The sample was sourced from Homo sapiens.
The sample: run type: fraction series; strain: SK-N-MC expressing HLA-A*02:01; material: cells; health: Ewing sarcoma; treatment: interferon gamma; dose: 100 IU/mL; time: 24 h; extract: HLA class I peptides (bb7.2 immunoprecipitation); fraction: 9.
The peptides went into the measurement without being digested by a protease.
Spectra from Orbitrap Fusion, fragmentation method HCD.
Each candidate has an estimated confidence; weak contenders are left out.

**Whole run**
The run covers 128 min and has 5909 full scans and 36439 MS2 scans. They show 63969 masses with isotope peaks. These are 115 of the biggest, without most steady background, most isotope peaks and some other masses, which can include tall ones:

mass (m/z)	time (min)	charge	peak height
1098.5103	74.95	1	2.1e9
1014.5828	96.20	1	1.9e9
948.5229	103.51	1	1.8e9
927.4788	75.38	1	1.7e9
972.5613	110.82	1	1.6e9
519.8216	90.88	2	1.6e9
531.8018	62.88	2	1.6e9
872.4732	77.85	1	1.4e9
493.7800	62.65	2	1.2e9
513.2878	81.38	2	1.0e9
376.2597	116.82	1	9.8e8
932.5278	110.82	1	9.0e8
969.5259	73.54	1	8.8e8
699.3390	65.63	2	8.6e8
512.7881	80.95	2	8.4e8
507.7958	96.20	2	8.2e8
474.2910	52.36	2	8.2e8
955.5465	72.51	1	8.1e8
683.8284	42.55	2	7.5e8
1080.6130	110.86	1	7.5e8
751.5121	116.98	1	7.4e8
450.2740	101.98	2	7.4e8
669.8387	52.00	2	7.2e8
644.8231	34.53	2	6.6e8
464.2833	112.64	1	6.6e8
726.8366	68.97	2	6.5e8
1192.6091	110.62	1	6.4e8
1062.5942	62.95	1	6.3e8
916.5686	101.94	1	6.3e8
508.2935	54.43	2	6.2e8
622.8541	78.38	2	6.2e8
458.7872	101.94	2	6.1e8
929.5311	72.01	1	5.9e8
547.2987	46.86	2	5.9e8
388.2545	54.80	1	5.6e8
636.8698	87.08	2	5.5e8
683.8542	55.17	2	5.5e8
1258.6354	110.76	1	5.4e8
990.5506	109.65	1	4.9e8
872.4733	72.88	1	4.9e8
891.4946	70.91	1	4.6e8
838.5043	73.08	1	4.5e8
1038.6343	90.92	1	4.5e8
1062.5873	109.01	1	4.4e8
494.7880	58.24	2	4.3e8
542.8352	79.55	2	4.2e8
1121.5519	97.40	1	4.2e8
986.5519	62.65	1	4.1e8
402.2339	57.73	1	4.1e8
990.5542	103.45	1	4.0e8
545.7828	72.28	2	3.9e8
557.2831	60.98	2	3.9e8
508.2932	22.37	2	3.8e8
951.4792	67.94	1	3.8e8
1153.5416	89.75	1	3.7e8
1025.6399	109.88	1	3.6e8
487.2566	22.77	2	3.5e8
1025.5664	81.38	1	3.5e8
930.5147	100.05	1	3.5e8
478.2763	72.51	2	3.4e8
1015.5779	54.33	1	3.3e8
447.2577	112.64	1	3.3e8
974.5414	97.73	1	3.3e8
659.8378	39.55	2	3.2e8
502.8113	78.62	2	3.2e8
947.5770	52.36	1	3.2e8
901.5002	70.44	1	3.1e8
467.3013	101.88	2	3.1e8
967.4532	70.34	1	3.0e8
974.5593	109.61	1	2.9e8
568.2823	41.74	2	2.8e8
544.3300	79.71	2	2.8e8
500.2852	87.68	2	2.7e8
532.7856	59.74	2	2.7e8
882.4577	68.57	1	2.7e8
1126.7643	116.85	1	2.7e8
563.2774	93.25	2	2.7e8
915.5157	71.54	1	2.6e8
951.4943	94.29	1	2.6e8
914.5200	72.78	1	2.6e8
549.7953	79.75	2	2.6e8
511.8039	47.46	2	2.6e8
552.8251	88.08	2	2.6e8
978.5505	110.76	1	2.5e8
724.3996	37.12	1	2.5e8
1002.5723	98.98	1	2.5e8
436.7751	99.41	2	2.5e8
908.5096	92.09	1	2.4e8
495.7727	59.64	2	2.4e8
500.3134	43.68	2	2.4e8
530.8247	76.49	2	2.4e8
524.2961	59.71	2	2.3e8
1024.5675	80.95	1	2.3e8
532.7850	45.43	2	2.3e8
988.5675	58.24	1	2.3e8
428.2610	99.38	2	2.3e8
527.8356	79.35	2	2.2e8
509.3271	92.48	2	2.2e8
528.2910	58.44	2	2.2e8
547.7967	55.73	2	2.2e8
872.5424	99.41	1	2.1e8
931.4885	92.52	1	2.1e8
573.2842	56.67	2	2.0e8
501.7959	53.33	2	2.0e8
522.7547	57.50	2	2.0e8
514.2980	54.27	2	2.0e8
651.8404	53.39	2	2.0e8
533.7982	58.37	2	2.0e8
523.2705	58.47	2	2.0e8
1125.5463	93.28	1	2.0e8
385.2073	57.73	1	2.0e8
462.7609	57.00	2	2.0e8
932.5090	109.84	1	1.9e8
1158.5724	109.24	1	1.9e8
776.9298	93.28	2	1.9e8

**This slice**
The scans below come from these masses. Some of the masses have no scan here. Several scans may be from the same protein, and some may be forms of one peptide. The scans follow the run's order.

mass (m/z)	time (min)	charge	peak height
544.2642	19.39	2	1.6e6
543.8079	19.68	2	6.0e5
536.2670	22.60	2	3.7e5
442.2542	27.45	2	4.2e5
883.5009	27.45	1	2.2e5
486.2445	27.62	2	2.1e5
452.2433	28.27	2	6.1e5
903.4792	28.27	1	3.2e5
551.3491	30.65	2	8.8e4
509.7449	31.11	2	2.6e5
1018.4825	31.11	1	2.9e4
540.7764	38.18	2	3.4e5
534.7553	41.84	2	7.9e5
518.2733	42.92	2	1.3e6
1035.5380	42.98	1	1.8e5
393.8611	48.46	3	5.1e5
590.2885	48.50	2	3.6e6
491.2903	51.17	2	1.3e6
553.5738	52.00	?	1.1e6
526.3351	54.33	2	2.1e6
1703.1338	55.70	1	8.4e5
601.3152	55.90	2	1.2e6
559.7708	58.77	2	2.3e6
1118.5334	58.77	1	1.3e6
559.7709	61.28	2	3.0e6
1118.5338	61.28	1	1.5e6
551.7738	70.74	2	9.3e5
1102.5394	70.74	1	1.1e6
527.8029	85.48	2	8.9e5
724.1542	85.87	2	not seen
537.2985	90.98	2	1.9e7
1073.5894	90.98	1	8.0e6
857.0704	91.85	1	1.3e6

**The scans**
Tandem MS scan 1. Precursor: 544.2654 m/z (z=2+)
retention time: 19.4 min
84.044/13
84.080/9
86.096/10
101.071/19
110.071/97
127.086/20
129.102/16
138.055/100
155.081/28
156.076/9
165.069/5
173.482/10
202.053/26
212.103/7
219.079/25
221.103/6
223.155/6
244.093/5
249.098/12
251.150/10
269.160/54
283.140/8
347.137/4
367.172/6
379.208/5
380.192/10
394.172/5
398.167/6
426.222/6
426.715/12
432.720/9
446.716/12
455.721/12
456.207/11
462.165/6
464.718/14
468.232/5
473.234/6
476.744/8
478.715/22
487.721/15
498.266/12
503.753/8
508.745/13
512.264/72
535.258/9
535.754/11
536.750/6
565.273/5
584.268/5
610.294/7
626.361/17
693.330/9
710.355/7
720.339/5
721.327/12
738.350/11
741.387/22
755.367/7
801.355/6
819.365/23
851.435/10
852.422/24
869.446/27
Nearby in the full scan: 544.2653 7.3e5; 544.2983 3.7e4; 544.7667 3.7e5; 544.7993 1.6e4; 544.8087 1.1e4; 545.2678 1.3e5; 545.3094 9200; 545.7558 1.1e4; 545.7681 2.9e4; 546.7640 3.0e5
Fragment ions:
269.160  y2+ +HL
498.266  y4+ +TQ
626.361  y5+ +K
741.387  y6+ +D
869.446  y7+ +Q
508.745  y8++ +M(+15.99)
219.079  b2+ +AM(+15.99)
347.137  b3+ +Q
462.165  b4+ +D
819.365  b7+ +KTQ
478.715  b8++ +H
251.150  y2-H2O+
379.208  y3-H2O+
380.192  y3-NH3+
851.435  y7-H2O+
852.422  y7-NH3+
426.222  y7-H2O++
426.715  y7-NH3++
476.744  y8-CH4SO++
155.081  b2-CH4SO+
283.140  b3-CH4SO+
398.167  b4-CH4SO+
755.367  b7-CH4SO+
801.355  b7-H2O+
512.264  prec-CH4SO++
535.258  prec-H2O++
535.754  prec-NH3++
244.093  QD internal
367.172  TQH internal
473.234  QDKT internal
84.044  imm(Q-NH3)
84.080  imm(K-NH3)
86.096  imm(L/I)
101.071  imm(Q)
110.071  imm(H)
Peptide matches:
1) AM(+15.99)QDKTQHL | 0.99
Source protein: Macoilin (MACO1, Q8N5G2)

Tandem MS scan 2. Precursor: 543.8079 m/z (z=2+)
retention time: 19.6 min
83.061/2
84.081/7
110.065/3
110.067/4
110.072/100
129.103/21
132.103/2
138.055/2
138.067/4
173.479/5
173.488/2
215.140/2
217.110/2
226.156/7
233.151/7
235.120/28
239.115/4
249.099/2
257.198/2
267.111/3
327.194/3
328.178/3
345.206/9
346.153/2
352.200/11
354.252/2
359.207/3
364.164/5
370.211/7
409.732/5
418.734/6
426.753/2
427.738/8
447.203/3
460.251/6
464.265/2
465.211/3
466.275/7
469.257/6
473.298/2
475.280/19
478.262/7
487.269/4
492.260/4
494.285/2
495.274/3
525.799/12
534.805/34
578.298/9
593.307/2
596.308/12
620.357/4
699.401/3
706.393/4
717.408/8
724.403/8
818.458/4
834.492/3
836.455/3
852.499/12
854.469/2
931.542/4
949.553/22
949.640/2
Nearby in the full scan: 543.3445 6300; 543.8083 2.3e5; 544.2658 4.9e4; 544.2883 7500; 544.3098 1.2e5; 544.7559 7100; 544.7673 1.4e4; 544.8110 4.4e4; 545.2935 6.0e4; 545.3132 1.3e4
Fragment ions:
132.103  y1+ +L
233.151  y2+ +T
370.211  y3+ +H
596.308  y5+ +PE
724.403  y6+ +K
852.499  y7+ +K
426.753  y7++
949.553  y8+ +P
475.280  y8++
235.120  b2+ +HP
717.408  b6+
359.207  b6++
854.469  b7+ +H
427.738  b7++
478.262  b8++ +T
215.140  y2-H2O+
352.200  y3-H2O+
578.298  y5-H2O+
706.393  y6-H2O+
834.492  y7-H2O+
931.542  y8-H2O+
466.275  y8-H2O++
217.110  b2-H2O+
345.206  b3-H2O+
473.298  b4-H2O+
699.401  b6-H2O+
836.455  b7-H2O+
418.734  b7-H2O++
469.257  b8-H2O++
534.805  prec-H2O++
226.156  PK internal
239.115  HT internal
249.099  EH-H2O internal
257.198  KK internal
267.111  EH internal
346.153  PEH-H2O internal
354.252  PKK internal
364.164  PEH internal
465.211  PEHT internal
492.260  KPEH internal
84.081  imm(K-NH3)
110.072  imm(H)
Peptide matches:
1) HPKKPEHTL | 0.99
Source protein: Guanylate-binding protein 2 (GBP2, P32456) (or a close relative)

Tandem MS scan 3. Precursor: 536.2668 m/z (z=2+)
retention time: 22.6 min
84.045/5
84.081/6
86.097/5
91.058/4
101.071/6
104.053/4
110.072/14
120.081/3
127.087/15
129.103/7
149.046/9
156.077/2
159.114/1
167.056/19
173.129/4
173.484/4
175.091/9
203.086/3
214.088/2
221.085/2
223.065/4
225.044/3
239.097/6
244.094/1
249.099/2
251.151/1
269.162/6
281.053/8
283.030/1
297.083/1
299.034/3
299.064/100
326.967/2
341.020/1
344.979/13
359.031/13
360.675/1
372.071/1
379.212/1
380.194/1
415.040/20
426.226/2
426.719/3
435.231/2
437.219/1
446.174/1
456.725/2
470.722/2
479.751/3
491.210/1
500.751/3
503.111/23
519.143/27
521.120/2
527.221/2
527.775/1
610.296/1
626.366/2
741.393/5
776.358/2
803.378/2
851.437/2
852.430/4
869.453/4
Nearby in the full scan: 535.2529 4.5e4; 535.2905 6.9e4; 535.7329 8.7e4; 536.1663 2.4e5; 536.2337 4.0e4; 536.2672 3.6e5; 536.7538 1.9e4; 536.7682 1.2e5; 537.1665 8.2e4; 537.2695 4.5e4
Compared with scan 1, the neutral mass is about 16.00 Da lighter. Shared peaks include scan 1's y2+, y5+, y6+ and y7+. Shifted by that mass, divided by the ion's charge: scan 1's b2+ to 203.086, b4+ to 446.174, b7+ to 803.378, b8++ to 470.722, y8++ to 500.751.
Fragment ions:
269.162  y2+ +HL
626.366  y5+ +KTQ
741.393  y6+ +D
869.453  y7+ +Q
435.231  y7++
500.751  y8++ +M
203.086  b2+ +AM
446.174  b4+ +QD
803.378  b7+ +KTQ
470.722  b8++ +H
251.151  y2-H2O+
379.212  y3-H2O+
380.194  y3-NH3+
851.437  y7-H2O+
852.430  y7-NH3+
426.226  y7-H2O++
426.719  y7-NH3++
175.091  a2+
84.045  imm(Q-NH3)
84.081  imm(K-NH3)
86.097  imm(L/I)
101.071  imm(Q)
104.053  imm(M)
110.072  imm(H)
Peptide matches:
1) AMQDKTQHL | 0.99
Source protein: Macoilin (MACO1, Q8N5G2)

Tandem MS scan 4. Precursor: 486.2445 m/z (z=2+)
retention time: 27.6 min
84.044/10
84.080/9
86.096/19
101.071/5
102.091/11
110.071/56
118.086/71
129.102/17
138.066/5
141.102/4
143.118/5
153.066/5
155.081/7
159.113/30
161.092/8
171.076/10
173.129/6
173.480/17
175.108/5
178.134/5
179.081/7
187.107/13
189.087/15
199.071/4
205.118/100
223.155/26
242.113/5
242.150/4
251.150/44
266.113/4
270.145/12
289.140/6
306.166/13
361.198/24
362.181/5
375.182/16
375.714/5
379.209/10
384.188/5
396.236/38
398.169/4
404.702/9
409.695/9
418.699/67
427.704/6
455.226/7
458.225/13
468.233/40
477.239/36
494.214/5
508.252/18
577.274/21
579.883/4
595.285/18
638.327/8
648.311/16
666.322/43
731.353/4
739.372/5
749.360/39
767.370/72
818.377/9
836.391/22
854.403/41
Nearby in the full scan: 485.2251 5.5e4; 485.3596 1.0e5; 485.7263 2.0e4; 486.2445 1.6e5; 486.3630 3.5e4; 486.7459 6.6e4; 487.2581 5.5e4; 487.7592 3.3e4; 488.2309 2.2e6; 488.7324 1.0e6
Fragment ions:
118.086  y1+ +V
205.118  y2+ +S
306.166  y3+ +T
251.150  b2+ +HL
379.209  b3+ +Q
508.252  b4+ +E
595.285  b5+ +S
666.322  b6+ +A
767.370  b7+ +T
384.188  b7++
854.403  b8+ +S
427.704  b8++
187.107  y2-H2O+
361.198  b3-H2O+
362.181  b3-NH3+
577.274  b5-H2O+
289.140  b5-H2O++
648.311  b6-H2O+
749.360  b7-H2O+
375.182  b7-H2O++
836.391  b8-H2O+
418.699  b8-H2O++
223.155  a2+
638.327  a6+
739.372  a7+
477.239  prec-H2O++
161.092  TS-CO internal
171.076  TS-H2O internal
189.087  TS internal
242.150  LQ internal
458.225  LQES internal
84.044  imm(E-H2O)
86.096  imm(L/I)
101.071  imm(Q)
110.071  imm(H)
Peptide matches:
1) HLQESATSV | 0.99
Source protein: Aftiphilin (AFTPH, Q6ULP2)

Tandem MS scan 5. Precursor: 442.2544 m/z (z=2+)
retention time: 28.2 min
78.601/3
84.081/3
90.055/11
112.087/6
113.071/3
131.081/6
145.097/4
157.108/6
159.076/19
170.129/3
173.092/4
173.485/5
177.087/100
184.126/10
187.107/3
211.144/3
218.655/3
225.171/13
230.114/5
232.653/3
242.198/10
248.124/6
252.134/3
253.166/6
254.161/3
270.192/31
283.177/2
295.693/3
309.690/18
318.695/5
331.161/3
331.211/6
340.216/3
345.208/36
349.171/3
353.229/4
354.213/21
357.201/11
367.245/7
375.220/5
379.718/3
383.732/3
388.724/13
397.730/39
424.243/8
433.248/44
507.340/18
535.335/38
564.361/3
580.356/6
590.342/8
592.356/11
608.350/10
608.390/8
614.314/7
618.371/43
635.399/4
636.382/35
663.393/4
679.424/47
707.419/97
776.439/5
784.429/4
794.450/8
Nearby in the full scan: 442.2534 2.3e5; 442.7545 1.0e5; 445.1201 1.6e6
Fragment ions:
90.055  y1+ +A
177.087  y2+ +S
248.124  y3+ +A
349.171  y4+ +T
614.314  y7+ +PPA
270.192  b2+ +RL
367.245  b3+ +P
232.653  b4++ +P
535.335  b5+ +A
636.382  b6+ +T
318.695  b6++
707.419  b7+ +A
354.213  b7++
794.450  b8+ +S
397.730  b8++
159.076  y2-H2O+
230.114  y3-H2O+
331.161  y4-H2O+
253.166  b2-NH3+
618.371  b6-H2O+
309.690  b6-H2O++
345.208  b7-H2O++
776.439  b8-H2O+
388.724  b8-H2O++
242.198  a2+
507.340  a5+
608.390  a6+
679.424  a7+
433.248  prec-H2O++
145.097  AT-CO internal
173.092  AT internal
211.144  LP internal
112.087  imm(R-NH3)
Peptide matches:
1) RLPPATASA | 0.99
Source protein: LON peptidase N-terminal domain and RING finger protein 1 (LONRF1, Q17RB8)

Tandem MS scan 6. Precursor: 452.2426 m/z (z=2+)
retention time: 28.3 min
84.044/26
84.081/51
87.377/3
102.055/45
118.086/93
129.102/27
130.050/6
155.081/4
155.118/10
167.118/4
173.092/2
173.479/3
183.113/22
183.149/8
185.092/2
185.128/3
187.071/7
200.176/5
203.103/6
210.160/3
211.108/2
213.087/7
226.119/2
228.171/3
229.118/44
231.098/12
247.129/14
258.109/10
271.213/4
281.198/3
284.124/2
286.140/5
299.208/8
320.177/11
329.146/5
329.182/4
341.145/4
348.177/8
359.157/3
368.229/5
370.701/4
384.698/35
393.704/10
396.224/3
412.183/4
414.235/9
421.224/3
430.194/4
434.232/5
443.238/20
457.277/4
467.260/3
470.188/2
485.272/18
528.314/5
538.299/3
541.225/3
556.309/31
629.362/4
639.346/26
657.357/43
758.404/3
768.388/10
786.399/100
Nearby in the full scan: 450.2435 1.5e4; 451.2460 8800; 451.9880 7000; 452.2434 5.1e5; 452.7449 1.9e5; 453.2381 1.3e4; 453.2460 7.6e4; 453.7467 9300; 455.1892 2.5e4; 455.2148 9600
Fragment ions:
118.086  y1+ +V
247.129  y2+ +E
348.177  y3+ +T
228.171  b2+ +KV
299.208  b3+ +A
414.235  b4+ +D
485.272  b5+ +A
556.309  b6+ +A
657.357  b7+ +T
329.182  b7++
786.399  b8+ +E
393.704  b8++
229.118  y2-H2O+
210.160  b2-H2O+
281.198  b3-H2O+
396.224  b4-H2O+
467.260  b5-H2O+
538.299  b6-H2O+
639.346  b7-H2O+
320.177  b7-H2O++
768.388  b8-H2O+
384.698  b8-H2O++
200.176  a2+
271.213  a3+
457.277  a5+
528.314  a6+
629.362  a7+
758.404  a8+
443.238  prec-H2O++
155.081  AT-H2O internal
173.092  AT internal
187.071  AD internal
203.103  TE-CO internal
213.087  TE-H2O internal
231.098  TE internal
258.109  ADA internal
286.140  VAD internal
329.146  ADAA internal
359.157  DAAT internal
84.044  imm(E-H2O)
84.081  imm(K-NH3)
102.055  imm(E)
Peptide matches:
1) KVADAATEV | 0.99
Source protein: Centrosomal protein of 170 kDa (CEP170, Q5SW79)

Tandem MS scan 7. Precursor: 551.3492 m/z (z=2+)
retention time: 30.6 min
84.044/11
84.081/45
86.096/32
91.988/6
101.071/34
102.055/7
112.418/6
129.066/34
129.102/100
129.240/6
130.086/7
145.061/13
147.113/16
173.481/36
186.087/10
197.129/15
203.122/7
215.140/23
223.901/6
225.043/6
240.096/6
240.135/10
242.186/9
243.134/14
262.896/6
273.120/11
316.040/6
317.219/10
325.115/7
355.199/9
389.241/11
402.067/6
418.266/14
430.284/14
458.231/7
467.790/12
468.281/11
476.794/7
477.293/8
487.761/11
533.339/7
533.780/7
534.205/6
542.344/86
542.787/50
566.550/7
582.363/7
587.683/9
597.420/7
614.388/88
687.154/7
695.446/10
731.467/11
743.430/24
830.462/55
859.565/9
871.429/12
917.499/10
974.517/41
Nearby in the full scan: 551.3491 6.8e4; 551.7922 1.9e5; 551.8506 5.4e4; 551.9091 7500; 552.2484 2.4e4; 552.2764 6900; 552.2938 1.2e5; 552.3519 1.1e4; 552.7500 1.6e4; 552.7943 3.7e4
Fragment ions: none
Peptide matches: unknown

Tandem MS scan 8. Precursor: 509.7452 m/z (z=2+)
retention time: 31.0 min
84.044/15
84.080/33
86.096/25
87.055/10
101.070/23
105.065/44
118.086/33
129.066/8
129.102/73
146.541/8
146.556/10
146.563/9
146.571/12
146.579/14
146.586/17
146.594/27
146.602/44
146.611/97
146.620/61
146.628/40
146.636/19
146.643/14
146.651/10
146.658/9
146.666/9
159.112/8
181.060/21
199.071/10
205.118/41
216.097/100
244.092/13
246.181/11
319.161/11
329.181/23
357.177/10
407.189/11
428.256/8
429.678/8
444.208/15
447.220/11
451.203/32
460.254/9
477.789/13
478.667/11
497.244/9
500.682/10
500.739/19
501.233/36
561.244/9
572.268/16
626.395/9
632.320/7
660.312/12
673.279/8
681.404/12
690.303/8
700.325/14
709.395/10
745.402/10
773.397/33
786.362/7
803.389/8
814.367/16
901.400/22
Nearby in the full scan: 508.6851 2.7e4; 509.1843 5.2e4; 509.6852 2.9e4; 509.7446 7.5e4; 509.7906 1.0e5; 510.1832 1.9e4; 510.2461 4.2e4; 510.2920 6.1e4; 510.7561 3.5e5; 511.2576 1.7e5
Fragment ions:
118.086  y1+ +V
205.118  y2+ +S
319.161  y3+ +N
447.220  y4+ +Q
690.303  y6+ +DQ
803.389  y7+ +I
216.097  b2+ +SQ
329.181  b3+ +I
444.208  b4+ +D
572.268  b5+ +Q
700.325  b6+ +Q
814.367  b7+ +N
901.400  b8+ +S
673.279  y6-NH3+
786.362  y7-NH3+
199.071  b2-NH3+
500.739  prec-H2O++
501.233  prec-NH3++
357.177  QID internal
84.044  imm(Q-NH3)
86.096  imm(L/I)
87.055  imm(N)
101.070  imm(Q)
Peptide matches:
1) SQIDQQNSV | 0.99
Source protein: Ligand-dependent nuclear receptor-interacting factor 1 (LRIF1, Q5T3J3)

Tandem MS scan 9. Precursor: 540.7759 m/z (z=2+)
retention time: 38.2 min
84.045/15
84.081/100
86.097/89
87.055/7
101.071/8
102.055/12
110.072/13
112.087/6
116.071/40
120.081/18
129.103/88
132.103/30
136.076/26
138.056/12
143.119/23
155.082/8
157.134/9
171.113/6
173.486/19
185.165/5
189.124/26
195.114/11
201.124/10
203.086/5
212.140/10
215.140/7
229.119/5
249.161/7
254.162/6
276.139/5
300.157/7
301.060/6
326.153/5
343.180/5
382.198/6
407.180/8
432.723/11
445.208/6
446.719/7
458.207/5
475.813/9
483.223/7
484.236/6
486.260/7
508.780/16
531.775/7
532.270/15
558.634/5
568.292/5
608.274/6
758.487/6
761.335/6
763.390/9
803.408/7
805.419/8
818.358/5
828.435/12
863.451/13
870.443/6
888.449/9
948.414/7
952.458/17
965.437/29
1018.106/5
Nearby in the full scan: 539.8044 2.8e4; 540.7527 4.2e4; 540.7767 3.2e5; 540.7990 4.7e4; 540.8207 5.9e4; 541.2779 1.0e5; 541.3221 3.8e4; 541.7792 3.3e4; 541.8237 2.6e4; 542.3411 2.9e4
Fragment ions:
132.103  y1+ +L
189.124  y2+ +G
805.419  y7+
952.458  y8+ +M(+15.99)
276.139  b2+ +KM(+15.99)
407.180  b3+ +M
763.390  b6+ +KDL
382.198  b6++
446.719  b7++ +E
171.113  y2-H2O+
300.157  y3-H2O+
888.449  y8-CH4SO+
212.140  b2-CH4SO+
343.180  b3-CH4SO+
828.435  b7-CH4SO+
508.780  prec-CH4SO++
531.775  prec-H2O++
532.270  prec-NH3++
486.260  KDLE internal
84.045  imm(E-H2O)
84.081  imm(K-NH3)
86.097  imm(L/I)
102.055  imm(E)
Peptide matches:
1) KM(+15.99)MKDLEGL | 0.95
Source protein: Stromal interaction molecule 1 (STIM1, Q13586)

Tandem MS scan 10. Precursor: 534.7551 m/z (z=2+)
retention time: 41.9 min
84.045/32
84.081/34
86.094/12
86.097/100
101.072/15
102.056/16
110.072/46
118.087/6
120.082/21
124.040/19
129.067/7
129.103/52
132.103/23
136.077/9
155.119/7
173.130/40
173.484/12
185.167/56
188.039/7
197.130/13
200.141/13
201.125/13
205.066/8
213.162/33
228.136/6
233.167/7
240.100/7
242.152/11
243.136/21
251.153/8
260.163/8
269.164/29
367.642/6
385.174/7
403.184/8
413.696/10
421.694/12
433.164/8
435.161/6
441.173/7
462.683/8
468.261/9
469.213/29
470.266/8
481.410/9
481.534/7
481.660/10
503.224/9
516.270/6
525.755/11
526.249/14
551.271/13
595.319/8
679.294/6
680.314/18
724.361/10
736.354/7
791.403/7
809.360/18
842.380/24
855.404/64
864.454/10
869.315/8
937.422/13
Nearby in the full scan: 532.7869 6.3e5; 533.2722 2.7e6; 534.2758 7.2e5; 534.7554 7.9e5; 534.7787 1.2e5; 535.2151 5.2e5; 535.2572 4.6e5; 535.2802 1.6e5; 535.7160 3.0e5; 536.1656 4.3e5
Fragment ions:
132.103  y1+ +L
260.163  y2+ +Q
736.354  y6+
864.454  y7+ +K
205.066  b2+ +GM(+15.99)
551.271  b5+ +KFA
680.314  b6+ +E
809.360  b7+ +E
937.422  b8+ +Q
469.213  b8++
242.152  y2-H2O+
243.136  y2-NH3+
269.164  b3-CH4SO+
525.755  prec-H2O++
526.249  prec-NH3++
84.045  imm(E-H2O)
84.081  imm(K-NH3)
86.097  imm(L/I)
101.072  imm(Q)
102.056  imm(E)
120.082  imm(F)
Peptide matches:
1) GM(+15.99)KFAEEQL | 0.98
Source protein: G patch domain-containing protein 4 (GPATCH4, Q5T3I0)

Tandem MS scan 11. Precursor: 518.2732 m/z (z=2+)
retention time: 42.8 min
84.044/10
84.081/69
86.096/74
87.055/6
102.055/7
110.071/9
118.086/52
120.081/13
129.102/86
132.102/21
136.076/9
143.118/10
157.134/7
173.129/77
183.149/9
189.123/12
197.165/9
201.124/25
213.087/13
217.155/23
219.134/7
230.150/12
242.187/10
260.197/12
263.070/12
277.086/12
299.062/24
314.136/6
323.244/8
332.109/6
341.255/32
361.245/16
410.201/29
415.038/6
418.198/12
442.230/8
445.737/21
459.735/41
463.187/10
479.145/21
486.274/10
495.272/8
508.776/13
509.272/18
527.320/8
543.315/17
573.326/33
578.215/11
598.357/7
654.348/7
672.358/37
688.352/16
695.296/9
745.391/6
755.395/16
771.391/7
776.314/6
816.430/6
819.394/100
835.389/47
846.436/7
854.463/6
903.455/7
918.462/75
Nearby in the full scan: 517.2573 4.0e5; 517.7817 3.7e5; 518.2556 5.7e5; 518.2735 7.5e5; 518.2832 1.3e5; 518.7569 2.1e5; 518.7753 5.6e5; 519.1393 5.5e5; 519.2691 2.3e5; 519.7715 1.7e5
Fragment ions:
118.086  y1+ +V
217.155  y2+ +V
695.296  y6+
242.187  b2+ +KL
341.255  b3+ +V
543.315  b5+ +SD
672.358  b6+ +E
819.394  b7+ +M(+15.99)
410.201  b7++
918.462  b8+ +V
459.735  b8++
323.244  b3-H2O+
654.348  b6-H2O+
755.395  b7-CH4SO+
854.463  b8-CH4SO+
486.274  prec-CH4SO++
509.272  prec-H2O++
277.086  EM(+15.99) internal
332.109  SDE internal
479.145  SDEM(+15.99) internal
84.044  imm(E-H2O)
84.081  imm(K-NH3)
86.096  imm(L/I)
102.055  imm(E)
Peptide matches:
1) KLVSDEM(+15.99)VV | 0.99
Source protein: Adenylate kinase 2, mitochondrial (AK2, P54819)
Another precursor seems to contribute: SLM(+15.99)DPDTKL, charge 2, m/z 518.26; its peaks: y1+ 132.102, b2+ 201.124, y2+ 260.197, y3+ 361.245, b4+ 463.187, y5+ 573.326, y6+ 688.352, b7+ 776.314, y7+ 835.389

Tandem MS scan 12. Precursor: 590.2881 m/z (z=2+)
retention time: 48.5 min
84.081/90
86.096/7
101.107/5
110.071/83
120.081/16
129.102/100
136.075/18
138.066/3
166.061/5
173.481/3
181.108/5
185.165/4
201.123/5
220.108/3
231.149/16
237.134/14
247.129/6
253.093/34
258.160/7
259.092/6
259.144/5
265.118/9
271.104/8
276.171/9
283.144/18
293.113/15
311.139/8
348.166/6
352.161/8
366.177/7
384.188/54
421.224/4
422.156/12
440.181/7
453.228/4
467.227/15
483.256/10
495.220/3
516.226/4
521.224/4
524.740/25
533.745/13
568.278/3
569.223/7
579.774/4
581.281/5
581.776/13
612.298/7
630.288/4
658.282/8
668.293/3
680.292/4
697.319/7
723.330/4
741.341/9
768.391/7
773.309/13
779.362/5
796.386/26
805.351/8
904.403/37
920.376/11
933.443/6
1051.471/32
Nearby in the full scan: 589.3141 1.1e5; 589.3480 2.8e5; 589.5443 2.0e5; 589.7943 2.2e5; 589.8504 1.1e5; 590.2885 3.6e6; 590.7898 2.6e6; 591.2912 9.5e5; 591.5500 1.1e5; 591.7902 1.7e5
Fragment ions:
247.129  y2+ +DL
384.188  y3+ +H
483.256  y4+ +V
612.298  y5+ +E
741.341  y6+ +E
904.403  y7+ +Y
1051.471  y8+ +F
276.171  b2+ +KF
568.278  b4+ +YE
697.319  b5+ +E
796.386  b6+ +V
933.443  b7+ +H
467.227  b7++
524.740  b8++ +D
366.177  y3-H2O+
723.330  y6-H2O+
258.160  b2-H2O+
259.144  b2-NH3+
421.224  b3-H2O+
680.292  b5-NH3+
779.362  b6-NH3+
516.226  b8-NH3++
101.107  a1+
768.391  a6+
581.281  prec-H2O++
581.776  prec-NH3++
237.134  VH internal
253.093  HD internal
259.092  EE internal
265.118  YE-CO internal
283.144  FY-CO internal
293.113  YE internal
311.139  FY internal
352.161  VHD internal
422.156  YEE internal
440.181  FYE internal
495.220  EEVH internal
521.224  YEEV internal
569.223  FYEE internal
84.081  imm(K-NH3)
86.096  imm(L/I)
110.071  imm(H)
120.081  imm(F)
136.075  imm(Y)
Peptide matches:
1) KFYEEVHDL | 0.99
Source protein: Nucleosome assembly protein 1-like 1 (NAP1L1, P55209) (or a close relative)

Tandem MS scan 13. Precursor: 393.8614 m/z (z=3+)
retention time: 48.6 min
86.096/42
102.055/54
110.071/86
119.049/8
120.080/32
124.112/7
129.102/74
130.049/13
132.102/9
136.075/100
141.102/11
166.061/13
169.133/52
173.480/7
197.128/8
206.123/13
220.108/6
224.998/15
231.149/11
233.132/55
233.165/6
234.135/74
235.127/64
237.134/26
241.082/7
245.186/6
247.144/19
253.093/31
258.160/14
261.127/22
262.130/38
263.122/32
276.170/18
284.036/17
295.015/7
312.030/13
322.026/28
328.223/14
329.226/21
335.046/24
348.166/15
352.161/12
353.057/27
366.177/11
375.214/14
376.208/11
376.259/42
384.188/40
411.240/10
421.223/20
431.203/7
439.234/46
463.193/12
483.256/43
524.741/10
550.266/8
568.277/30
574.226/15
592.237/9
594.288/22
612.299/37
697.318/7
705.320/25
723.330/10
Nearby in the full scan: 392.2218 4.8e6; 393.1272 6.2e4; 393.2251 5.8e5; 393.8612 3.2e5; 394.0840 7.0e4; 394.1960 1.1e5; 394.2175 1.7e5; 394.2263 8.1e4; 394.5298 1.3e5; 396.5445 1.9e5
The same neutral mass as scan 12, in a different charge state and at about the same time. The peaks in common include scan 12's b2+, b4+, b5+, b8++, y3+, y4+ and y5+.
Fragment ions:
132.102  y1+ +L
384.188  y3+ +HD
483.256  y4+ +V
612.299  y5+ +E
276.170  b2+ +KF
439.234  b3+ +Y
568.277  b4+ +E
697.318  b5+ +E
524.741  b8++ +VHD
366.177  y3-H2O+
594.288  y5-H2O+
723.330  y6-H2O+
258.160  b2-H2O+
421.223  b3-H2O+
550.266  b4-H2O+
411.240  a3+
352.161  VHD internal
86.096  imm(L/I)
102.055  imm(E)
110.071  imm(H)
120.080  imm(F)
136.075  imm(Y)
Peptide matches:
1) KFYEEVHDL | 0.99
Source protein: Nucleosome assembly protein 1-like 1 (NAP1L1, P55209) (or a close relative)

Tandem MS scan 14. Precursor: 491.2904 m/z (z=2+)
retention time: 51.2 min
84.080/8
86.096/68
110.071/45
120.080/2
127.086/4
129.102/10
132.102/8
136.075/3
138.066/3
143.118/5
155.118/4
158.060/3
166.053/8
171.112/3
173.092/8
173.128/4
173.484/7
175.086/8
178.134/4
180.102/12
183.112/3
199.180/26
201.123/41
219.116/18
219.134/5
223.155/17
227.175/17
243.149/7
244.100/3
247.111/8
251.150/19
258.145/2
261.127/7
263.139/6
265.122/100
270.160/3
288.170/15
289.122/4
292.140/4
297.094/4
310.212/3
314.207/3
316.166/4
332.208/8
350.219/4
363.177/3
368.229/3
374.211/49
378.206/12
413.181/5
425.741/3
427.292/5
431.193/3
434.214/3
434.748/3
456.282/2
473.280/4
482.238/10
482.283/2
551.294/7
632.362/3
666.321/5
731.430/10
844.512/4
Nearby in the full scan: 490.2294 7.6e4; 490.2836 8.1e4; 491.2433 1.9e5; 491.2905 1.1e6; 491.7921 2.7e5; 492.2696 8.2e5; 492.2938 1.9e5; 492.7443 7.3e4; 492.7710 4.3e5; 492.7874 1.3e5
Fragment ions:
132.102  y1+ +L
219.134  y2+ +S
632.362  y6+
731.430  y7+ +V
844.512  y8+ +L
251.150  b2+ +HL
350.219  b3+ +V
425.741  b8++
201.123  y2-H2O+
258.145  y3-H2O+
332.208  b3-H2O+
288.170  b5-H2O++
223.155  a2+
482.283  prec-H2O++
456.282  LVKD internal
84.080  imm(K-NH3)
86.096  imm(L/I)
110.071  imm(H)
Peptide matches:
1) HLVKDLGSL | 0.99
Source protein: Centrosomal protein of 170 kDa (CEP170, Q5SW79)

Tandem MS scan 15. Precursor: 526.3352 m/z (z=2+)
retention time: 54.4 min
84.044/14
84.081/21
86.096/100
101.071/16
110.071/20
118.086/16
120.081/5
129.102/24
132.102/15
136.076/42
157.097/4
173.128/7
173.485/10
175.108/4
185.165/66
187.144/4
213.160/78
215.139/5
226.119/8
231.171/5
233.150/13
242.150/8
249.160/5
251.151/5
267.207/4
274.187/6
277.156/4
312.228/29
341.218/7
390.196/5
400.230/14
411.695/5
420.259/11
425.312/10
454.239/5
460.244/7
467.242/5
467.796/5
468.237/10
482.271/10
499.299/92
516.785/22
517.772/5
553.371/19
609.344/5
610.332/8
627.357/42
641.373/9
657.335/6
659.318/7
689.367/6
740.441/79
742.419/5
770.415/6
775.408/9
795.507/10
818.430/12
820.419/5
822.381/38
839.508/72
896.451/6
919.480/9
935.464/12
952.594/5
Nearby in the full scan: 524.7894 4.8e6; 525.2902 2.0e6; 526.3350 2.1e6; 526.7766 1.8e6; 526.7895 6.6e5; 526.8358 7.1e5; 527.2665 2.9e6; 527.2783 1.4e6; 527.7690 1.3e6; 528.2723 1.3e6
Fragment ions:
118.086  y1+ +V
274.187  y2+ +R
499.299  y4+ +PQ
627.357  y5+ +Q
740.441  y6+ +L
839.508  y7+ +V
420.259  y7++
952.594  y8+ +L
213.160  b2+ +VL
312.228  b3+ +V
425.312  b4+ +L
553.371  b5+ +Q
467.796  b8++ +PQR
482.271  y4-NH3+
610.332  y5-NH3+
185.165  a2+
226.119  QP internal
242.150  LQ internal
341.218  VLQ internal
84.044  imm(Q-NH3)
86.096  imm(L/I)
101.071  imm(Q)
Peptide matches:
1) VLVLQPQRV | 0.99
Source protein: Oxidized purine nucleoside triphosphate hydrolase (NUDT1, P36639)

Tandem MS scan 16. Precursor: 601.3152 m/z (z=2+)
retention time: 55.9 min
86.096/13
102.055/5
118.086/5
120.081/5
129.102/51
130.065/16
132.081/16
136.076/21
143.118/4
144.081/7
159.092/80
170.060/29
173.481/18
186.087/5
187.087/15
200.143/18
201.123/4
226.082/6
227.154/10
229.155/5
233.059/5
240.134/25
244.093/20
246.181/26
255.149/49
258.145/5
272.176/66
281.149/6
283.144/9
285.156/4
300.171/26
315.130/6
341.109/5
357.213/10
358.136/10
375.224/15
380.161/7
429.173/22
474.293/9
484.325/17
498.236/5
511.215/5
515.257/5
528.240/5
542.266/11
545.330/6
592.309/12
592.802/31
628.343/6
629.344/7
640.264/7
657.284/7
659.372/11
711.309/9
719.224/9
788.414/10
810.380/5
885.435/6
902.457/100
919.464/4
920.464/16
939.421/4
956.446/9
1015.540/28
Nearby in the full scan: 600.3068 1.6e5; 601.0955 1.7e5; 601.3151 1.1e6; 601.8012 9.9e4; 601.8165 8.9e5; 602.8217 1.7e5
Fragment ions:
118.086  y1+ +V
246.181  y2+ +K
375.224  y3+ +E
474.293  y4+ +V
545.330  y5+ +A
659.372  y6+ +N
788.414  y7+ +E
902.457  y8+ +N
1015.540  y9+ +L
300.171  b2+ +WL
956.446  b8+
229.155  y2-NH3+
357.213  y3-H2O+
885.435  y8-NH3+
711.309  b6-NH3+
810.380  b7-NH3+
939.421  b8-NH3+
272.176  a2+
592.309  prec-H2O++
592.802  prec-NH3++
186.087  NA internal
226.082  NE-H2O internal
240.134  EK-H2O internal
244.093  NE internal
258.145  EK internal
285.156  NAV internal
315.130  ENA internal
358.136  NEN internal
429.173  NENA internal
86.096  imm(L/I)
102.055  imm(E)
159.092  imm(W)
Peptide matches:
1) WLNENAVEKV | 0.99
Source protein: Adenosylhomocysteinase (AHCY, P23526)

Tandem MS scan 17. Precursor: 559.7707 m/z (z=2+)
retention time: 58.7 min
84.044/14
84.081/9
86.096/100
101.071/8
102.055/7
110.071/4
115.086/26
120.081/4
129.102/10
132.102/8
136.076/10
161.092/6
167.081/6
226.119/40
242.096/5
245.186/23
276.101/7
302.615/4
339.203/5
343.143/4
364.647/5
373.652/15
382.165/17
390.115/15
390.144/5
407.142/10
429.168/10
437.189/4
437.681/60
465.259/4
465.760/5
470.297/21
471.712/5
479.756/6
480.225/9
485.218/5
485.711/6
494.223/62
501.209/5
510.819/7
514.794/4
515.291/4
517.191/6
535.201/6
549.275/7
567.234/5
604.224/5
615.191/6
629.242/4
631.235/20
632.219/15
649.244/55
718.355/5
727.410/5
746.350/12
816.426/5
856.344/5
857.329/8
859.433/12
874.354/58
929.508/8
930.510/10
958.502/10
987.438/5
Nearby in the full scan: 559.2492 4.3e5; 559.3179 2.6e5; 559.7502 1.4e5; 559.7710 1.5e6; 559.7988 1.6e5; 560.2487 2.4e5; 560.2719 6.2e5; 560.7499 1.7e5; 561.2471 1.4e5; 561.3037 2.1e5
Fragment ions:
132.102  y1+ +L
245.186  y2+ +I
470.297  y4+ +PQ
859.433  y7+ +M(+15.99)QN
407.142  b3+ +QMM(+15.99)
535.201  b4+ +Q
649.244  b5+ +N
874.354  b7+ +PQ
987.438  b8+ +I
242.096  b2-H2O+
343.143  b3-CH4SO+
390.115  b3-NH3+
517.191  b4-H2O+
631.235  b5-H2O+
632.219  b5-NH3+
856.344  b7-H2O+
857.329  b7-NH3+
101.071  a1+
226.119  PQ internal
276.101  M(+15.99)Q internal
339.203  PQI internal
390.144  M(+15.99)QN internal
84.044  imm(Q-NH3)
86.096  imm(L/I)
Peptide matches:
1) QMM(+15.99)QNPQIL | 0.85
2) QM(+15.99)MQNPQIL | 0.15
Same sequence; the site is what is uncertain.
Source protein: Nucleosome assembly protein 1-like 1 (NAP1L1, P55209)

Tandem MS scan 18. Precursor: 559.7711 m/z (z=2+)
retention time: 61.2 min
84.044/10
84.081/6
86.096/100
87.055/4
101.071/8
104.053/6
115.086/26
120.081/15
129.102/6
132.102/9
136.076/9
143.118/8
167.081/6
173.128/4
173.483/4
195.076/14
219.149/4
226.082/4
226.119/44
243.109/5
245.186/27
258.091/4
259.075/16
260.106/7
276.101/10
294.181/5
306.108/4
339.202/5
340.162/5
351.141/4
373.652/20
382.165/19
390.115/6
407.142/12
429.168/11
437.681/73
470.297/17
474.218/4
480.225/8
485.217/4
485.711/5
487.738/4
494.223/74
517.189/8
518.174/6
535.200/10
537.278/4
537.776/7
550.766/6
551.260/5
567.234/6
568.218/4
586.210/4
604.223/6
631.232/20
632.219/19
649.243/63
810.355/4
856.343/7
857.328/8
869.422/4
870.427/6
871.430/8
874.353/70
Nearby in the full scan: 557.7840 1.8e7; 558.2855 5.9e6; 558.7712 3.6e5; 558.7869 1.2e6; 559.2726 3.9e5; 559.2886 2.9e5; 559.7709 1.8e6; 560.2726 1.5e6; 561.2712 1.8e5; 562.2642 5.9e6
The same precursor as scan 17, but 2 min later. A modification may sit on another residue here, which would move the fragments between the two sites. The peaks in common include that scan's b3+, b4+, b5+, b7+, y1+, y2+ and y4+.
Fragment ions:
132.102  y1+ +L
245.186  y2+ +I
470.297  y4+ +PQ
276.101  b2+ +QM(+15.99)
407.142  b3+ +M
535.200  b4+ +Q
649.243  b5+ +N
874.353  b7+ +PQ
258.091  b2-H2O+
259.075  b2-NH3+
390.115  b3-NH3+
517.189  b4-H2O+
518.174  b4-NH3+
631.232  b5-H2O+
632.219  b5-NH3+
810.355  b7-CH4SO+
856.343  b7-H2O+
857.328  b7-NH3+
101.071  a1+
550.766  prec-H2O++
551.260  prec-NH3++
226.119  PQ internal
243.109  QN internal
260.106  MQ internal
339.202  PQI internal
340.162  QNP internal
84.044  imm(Q-NH3)
86.096  imm(L/I)
87.055  imm(N)
104.053  imm(M)
Peptide matches:
1) QM(+15.99)MQNPQIL | 0.98
Source protein: Nucleosome assembly protein 1-like 1 (NAP1L1, P55209)

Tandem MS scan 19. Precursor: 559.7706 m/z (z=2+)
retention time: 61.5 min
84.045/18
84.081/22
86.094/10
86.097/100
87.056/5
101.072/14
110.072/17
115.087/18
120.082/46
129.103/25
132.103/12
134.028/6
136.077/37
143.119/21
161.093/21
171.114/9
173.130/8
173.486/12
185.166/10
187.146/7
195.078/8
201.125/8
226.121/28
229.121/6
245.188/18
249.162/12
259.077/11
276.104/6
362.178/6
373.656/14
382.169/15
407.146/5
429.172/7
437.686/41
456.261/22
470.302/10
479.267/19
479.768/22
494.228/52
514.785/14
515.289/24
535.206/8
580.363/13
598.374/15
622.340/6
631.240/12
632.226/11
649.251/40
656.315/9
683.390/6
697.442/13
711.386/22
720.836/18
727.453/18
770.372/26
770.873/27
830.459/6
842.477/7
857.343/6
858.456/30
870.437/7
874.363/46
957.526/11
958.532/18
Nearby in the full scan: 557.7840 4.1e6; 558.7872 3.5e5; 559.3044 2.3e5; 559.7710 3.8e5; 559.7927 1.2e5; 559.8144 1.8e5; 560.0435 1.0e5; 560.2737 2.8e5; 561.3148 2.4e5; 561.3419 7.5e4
Same precursor as scan 17, but 3 min later. A modification may sit on another residue here, which would move the fragments between the two sites. The peaks in common include scan 17's b3+, b4+, b5+, b7+, y1+, y2+ and y4+.
Fragment ions:
132.103  y1+ +L
245.188  y2+ +I
470.302  y4+ +PQ
276.104  b2+ +QM(+15.99)
407.146  b3+ +M
535.206  b4+ +Q
649.251  b5+ +N
874.363  b7+ +PQ
259.077  b2-NH3+
631.240  b5-H2O+
632.226  b5-NH3+
857.343  b7-NH3+
101.072  a1+
84.045  imm(Q-NH3)
86.097  imm(L/I)
87.056  imm(N)
Peptide matches:
1) QM(+15.99)MQNPQIL | 0.98
Source protein: Nucleosome assembly protein 1-like 1 (NAP1L1, P55209)

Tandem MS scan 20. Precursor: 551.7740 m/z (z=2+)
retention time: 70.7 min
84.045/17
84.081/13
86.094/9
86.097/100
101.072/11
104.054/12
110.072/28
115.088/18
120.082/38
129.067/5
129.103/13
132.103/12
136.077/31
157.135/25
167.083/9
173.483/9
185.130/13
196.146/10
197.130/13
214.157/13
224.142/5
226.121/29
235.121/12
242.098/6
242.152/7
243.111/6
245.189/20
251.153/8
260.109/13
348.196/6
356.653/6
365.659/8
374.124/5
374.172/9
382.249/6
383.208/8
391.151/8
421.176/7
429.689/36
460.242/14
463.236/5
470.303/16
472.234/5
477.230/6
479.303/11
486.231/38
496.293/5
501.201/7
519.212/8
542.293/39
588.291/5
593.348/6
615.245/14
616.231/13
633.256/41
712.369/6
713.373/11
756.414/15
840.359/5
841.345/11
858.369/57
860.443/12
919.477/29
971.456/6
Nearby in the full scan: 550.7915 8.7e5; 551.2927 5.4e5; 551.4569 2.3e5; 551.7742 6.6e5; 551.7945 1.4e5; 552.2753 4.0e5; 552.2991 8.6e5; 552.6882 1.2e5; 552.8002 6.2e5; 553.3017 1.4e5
Against scan 19, this peptide measures about 15.99 Da lighter. The peaks in common include that scan's y1+, y2+ and y4+. Shifted by that mass: that scan's b2+ to 260.109, b3+ to 391.151, b4+ to 519.212, b5+ to 633.256, b7+ to 858.369.
Fragment ions:
132.103  y1+ +L
245.189  y2+ +I
470.303  y4+ +PQ
260.109  b2+ +QM
391.151  b3+ +M
519.212  b4+ +Q
633.256  b5+ +N
858.369  b7+ +PQ
971.456  b8+ +I
242.098  b2-H2O+
374.124  b3-NH3+
501.201  b4-H2O+
615.245  b5-H2O+
616.231  b5-NH3+
840.359  b7-H2O+
841.345  b7-NH3+
101.072  a1+
84.045  imm(Q-NH3)
86.097  imm(L/I)
104.054  imm(M)
Peptide matches:
1) QMMQNPQIL | 0.99
Source protein: Nucleosome assembly protein 1-like 1 (NAP1L1, P55209)
Another precursor seems to contribute: ALYYNPHLL, charge 2, m/z 552.30; its peaks: b2+ 185.130, b3+ 348.196, y3+ 382.249, y4+ 479.303, y5+ 593.348, y6+ 756.414, y7+ 919.477

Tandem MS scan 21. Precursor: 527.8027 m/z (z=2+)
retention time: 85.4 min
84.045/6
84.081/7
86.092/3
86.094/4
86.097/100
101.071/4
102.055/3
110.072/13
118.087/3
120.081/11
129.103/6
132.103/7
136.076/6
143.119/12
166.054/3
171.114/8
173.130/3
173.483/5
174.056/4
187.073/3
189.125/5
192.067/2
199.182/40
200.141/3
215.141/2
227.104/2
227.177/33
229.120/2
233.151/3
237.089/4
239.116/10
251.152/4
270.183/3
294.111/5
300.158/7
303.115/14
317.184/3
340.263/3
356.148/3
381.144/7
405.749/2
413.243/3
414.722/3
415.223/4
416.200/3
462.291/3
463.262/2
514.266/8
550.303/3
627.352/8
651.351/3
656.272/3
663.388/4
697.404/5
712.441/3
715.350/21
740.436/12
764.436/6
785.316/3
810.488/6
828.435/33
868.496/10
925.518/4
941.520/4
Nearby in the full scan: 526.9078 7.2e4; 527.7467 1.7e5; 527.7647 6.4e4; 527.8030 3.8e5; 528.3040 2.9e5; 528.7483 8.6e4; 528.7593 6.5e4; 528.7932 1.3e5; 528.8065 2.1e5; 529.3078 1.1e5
Fragment ions:
166.054  y1+ +M(+15.99)
303.115  y2+ +H
416.200  y3+ +L
715.350  y6+ +GEL
828.435  y7+ +L
414.722  y7++
941.520  y8+ +L
227.177  b2+ +IL
340.263  b3+ +L
239.116  y2-CH4SO+
651.351  y6-CH4SO+
764.436  y7-CH4SO+
199.182  a2+
143.119  LG-CO internal
171.114  LG internal
187.073  GE internal
251.152  LH internal
300.158  LGE internal
413.243  LLGE internal
84.045  imm(E-H2O)
86.097  imm(L/I)
102.055  imm(E)
110.072  imm(H)
Peptide matches:
1) ILLGELLHM(+15.99) | 0.99
Source protein: Rapamycin-insensitive companion of mTOR (RICTOR, Q6R327)

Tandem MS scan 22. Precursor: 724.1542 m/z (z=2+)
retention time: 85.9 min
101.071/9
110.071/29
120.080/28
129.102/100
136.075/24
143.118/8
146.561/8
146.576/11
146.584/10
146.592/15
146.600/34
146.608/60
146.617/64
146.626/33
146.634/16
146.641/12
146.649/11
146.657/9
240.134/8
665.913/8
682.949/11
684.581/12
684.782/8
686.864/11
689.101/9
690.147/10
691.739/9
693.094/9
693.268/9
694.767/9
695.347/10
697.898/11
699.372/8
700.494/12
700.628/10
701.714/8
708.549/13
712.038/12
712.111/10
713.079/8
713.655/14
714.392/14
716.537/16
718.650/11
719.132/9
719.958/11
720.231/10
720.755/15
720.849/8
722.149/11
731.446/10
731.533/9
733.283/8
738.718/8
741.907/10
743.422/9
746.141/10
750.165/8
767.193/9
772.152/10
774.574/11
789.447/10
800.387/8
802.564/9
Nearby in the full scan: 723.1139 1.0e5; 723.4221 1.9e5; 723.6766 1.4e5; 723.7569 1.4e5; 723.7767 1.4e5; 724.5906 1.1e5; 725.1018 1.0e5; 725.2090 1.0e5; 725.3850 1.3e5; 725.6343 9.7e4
Fragment ions: none
Peptide matches: none found

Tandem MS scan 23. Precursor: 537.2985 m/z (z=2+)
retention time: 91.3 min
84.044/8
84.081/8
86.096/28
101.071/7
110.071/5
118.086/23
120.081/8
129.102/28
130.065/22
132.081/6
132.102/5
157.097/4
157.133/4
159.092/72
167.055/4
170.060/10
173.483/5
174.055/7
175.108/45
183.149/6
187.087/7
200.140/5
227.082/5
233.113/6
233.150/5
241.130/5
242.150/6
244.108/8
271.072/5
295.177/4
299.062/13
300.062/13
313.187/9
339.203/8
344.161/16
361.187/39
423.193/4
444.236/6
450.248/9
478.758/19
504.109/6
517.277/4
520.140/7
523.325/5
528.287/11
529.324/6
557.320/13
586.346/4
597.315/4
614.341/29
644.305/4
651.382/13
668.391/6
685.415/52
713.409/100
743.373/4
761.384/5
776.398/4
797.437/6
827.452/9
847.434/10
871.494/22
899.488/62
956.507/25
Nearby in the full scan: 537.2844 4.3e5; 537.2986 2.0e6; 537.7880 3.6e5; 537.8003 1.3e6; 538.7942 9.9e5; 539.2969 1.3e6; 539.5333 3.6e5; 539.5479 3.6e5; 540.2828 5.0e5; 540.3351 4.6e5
Fragment ions:
118.086  y1+ +V
175.108  y2+ +G
361.187  y3+ +W
517.277  y5+ +GV
444.236  b3+ +RTW
557.320  b4+ +L
614.341  b5+ +G
713.409  b6+ +V
899.488  b7+ +W
450.248  b7++
956.507  b8+ +G
478.758  b8++
157.097  y2-H2O+
241.130  b2-NH3+
597.315  b5-NH3+
529.324  a4+
586.346  a5+
685.415  a6+
871.494  a7+
244.108  WG internal
86.096  imm(L/I)
159.092  imm(W)
Peptide matches:
1) RTWLGVWGV | 0.99
Source protein: ATPase inhibitor, mitochondrial (ATP5IF1, Q9UII2)

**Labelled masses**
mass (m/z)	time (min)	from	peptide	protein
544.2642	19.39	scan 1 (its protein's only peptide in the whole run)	AM(+15.99)QDKTQHL	MACO1 (rests on one peptide)
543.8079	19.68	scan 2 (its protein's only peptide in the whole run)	HPKKPEHTL	GBP2 (or a close relative) (rests on one peptide)
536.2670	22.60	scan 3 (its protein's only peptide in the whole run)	AMQDKTQHL	MACO1 (rests on one peptide)
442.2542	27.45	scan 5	RLPPATASA	LONRF1
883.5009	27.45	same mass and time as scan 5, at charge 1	RLPPATASA	LONRF1
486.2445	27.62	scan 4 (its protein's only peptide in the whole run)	HLQESATSV	AFTPH (rests on one peptide)
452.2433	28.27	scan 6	KVADAATEV	CEP170
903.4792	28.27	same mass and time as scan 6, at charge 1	KVADAATEV	CEP170
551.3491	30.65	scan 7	no label	-
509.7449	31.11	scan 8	SQIDQQNSV	LRIF1
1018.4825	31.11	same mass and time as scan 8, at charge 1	SQIDQQNSV	LRIF1
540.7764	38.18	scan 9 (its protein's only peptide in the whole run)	KM(+15.99)MKDLEGL	STIM1 (rests on one peptide)
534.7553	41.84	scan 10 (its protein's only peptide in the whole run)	GM(+15.99)KFAEEQL	GPATCH4 (rests on one peptide)
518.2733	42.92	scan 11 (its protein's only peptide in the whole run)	KLVSDEM(+15.99)VV	AK2 (rests on one peptide)
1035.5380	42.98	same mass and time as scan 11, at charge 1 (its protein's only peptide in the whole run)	KLVSDEM(+15.99)VV	AK2 (rests on one peptide)
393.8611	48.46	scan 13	KFYEEVHDL	NAP1L1 (or a close relative)
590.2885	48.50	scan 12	KFYEEVHDL	NAP1L1 (or a close relative)
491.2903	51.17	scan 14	HLVKDLGSL	CEP170
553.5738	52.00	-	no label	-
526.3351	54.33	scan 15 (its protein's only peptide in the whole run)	VLVLQPQRV	NUDT1 (rests on one peptide)
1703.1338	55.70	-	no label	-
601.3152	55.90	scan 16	WLNENAVEKV	AHCY
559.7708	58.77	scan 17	QMM(+15.99)QNPQIL (site uncertain)	NAP1L1
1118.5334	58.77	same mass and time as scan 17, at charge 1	QMM(+15.99)QNPQIL (site uncertain)	NAP1L1
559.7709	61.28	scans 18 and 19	QM(+15.99)MQNPQIL	NAP1L1
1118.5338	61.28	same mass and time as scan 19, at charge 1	QM(+15.99)MQNPQIL	NAP1L1
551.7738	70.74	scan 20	QMMQNPQIL	NAP1L1
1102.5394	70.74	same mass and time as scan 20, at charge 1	QMMQNPQIL	NAP1L1
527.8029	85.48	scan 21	ILLGELLHM(+15.99)	RICTOR
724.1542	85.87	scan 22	no label	-
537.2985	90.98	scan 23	RTWLGVWGV	ATP5IF1
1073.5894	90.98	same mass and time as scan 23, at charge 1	RTWLGVWGV	ATP5IF1
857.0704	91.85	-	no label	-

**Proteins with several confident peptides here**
- Scans 6 and 14: 2 peptides of Centrosomal protein of 170 kDa (CEP170, Q5SW79). These scans cover residues 55-63 and 142-150 of its 1584 residues.
- Scans 12, 13, 17, 18, 19 and 20: 2 peptides of Nucleosome assembly protein 1-like 1 (NAP1L1, P55209). These scans cover residues 41-49 and 94-102 of its 391 residues. 1 of the peptides could also come from a close relative.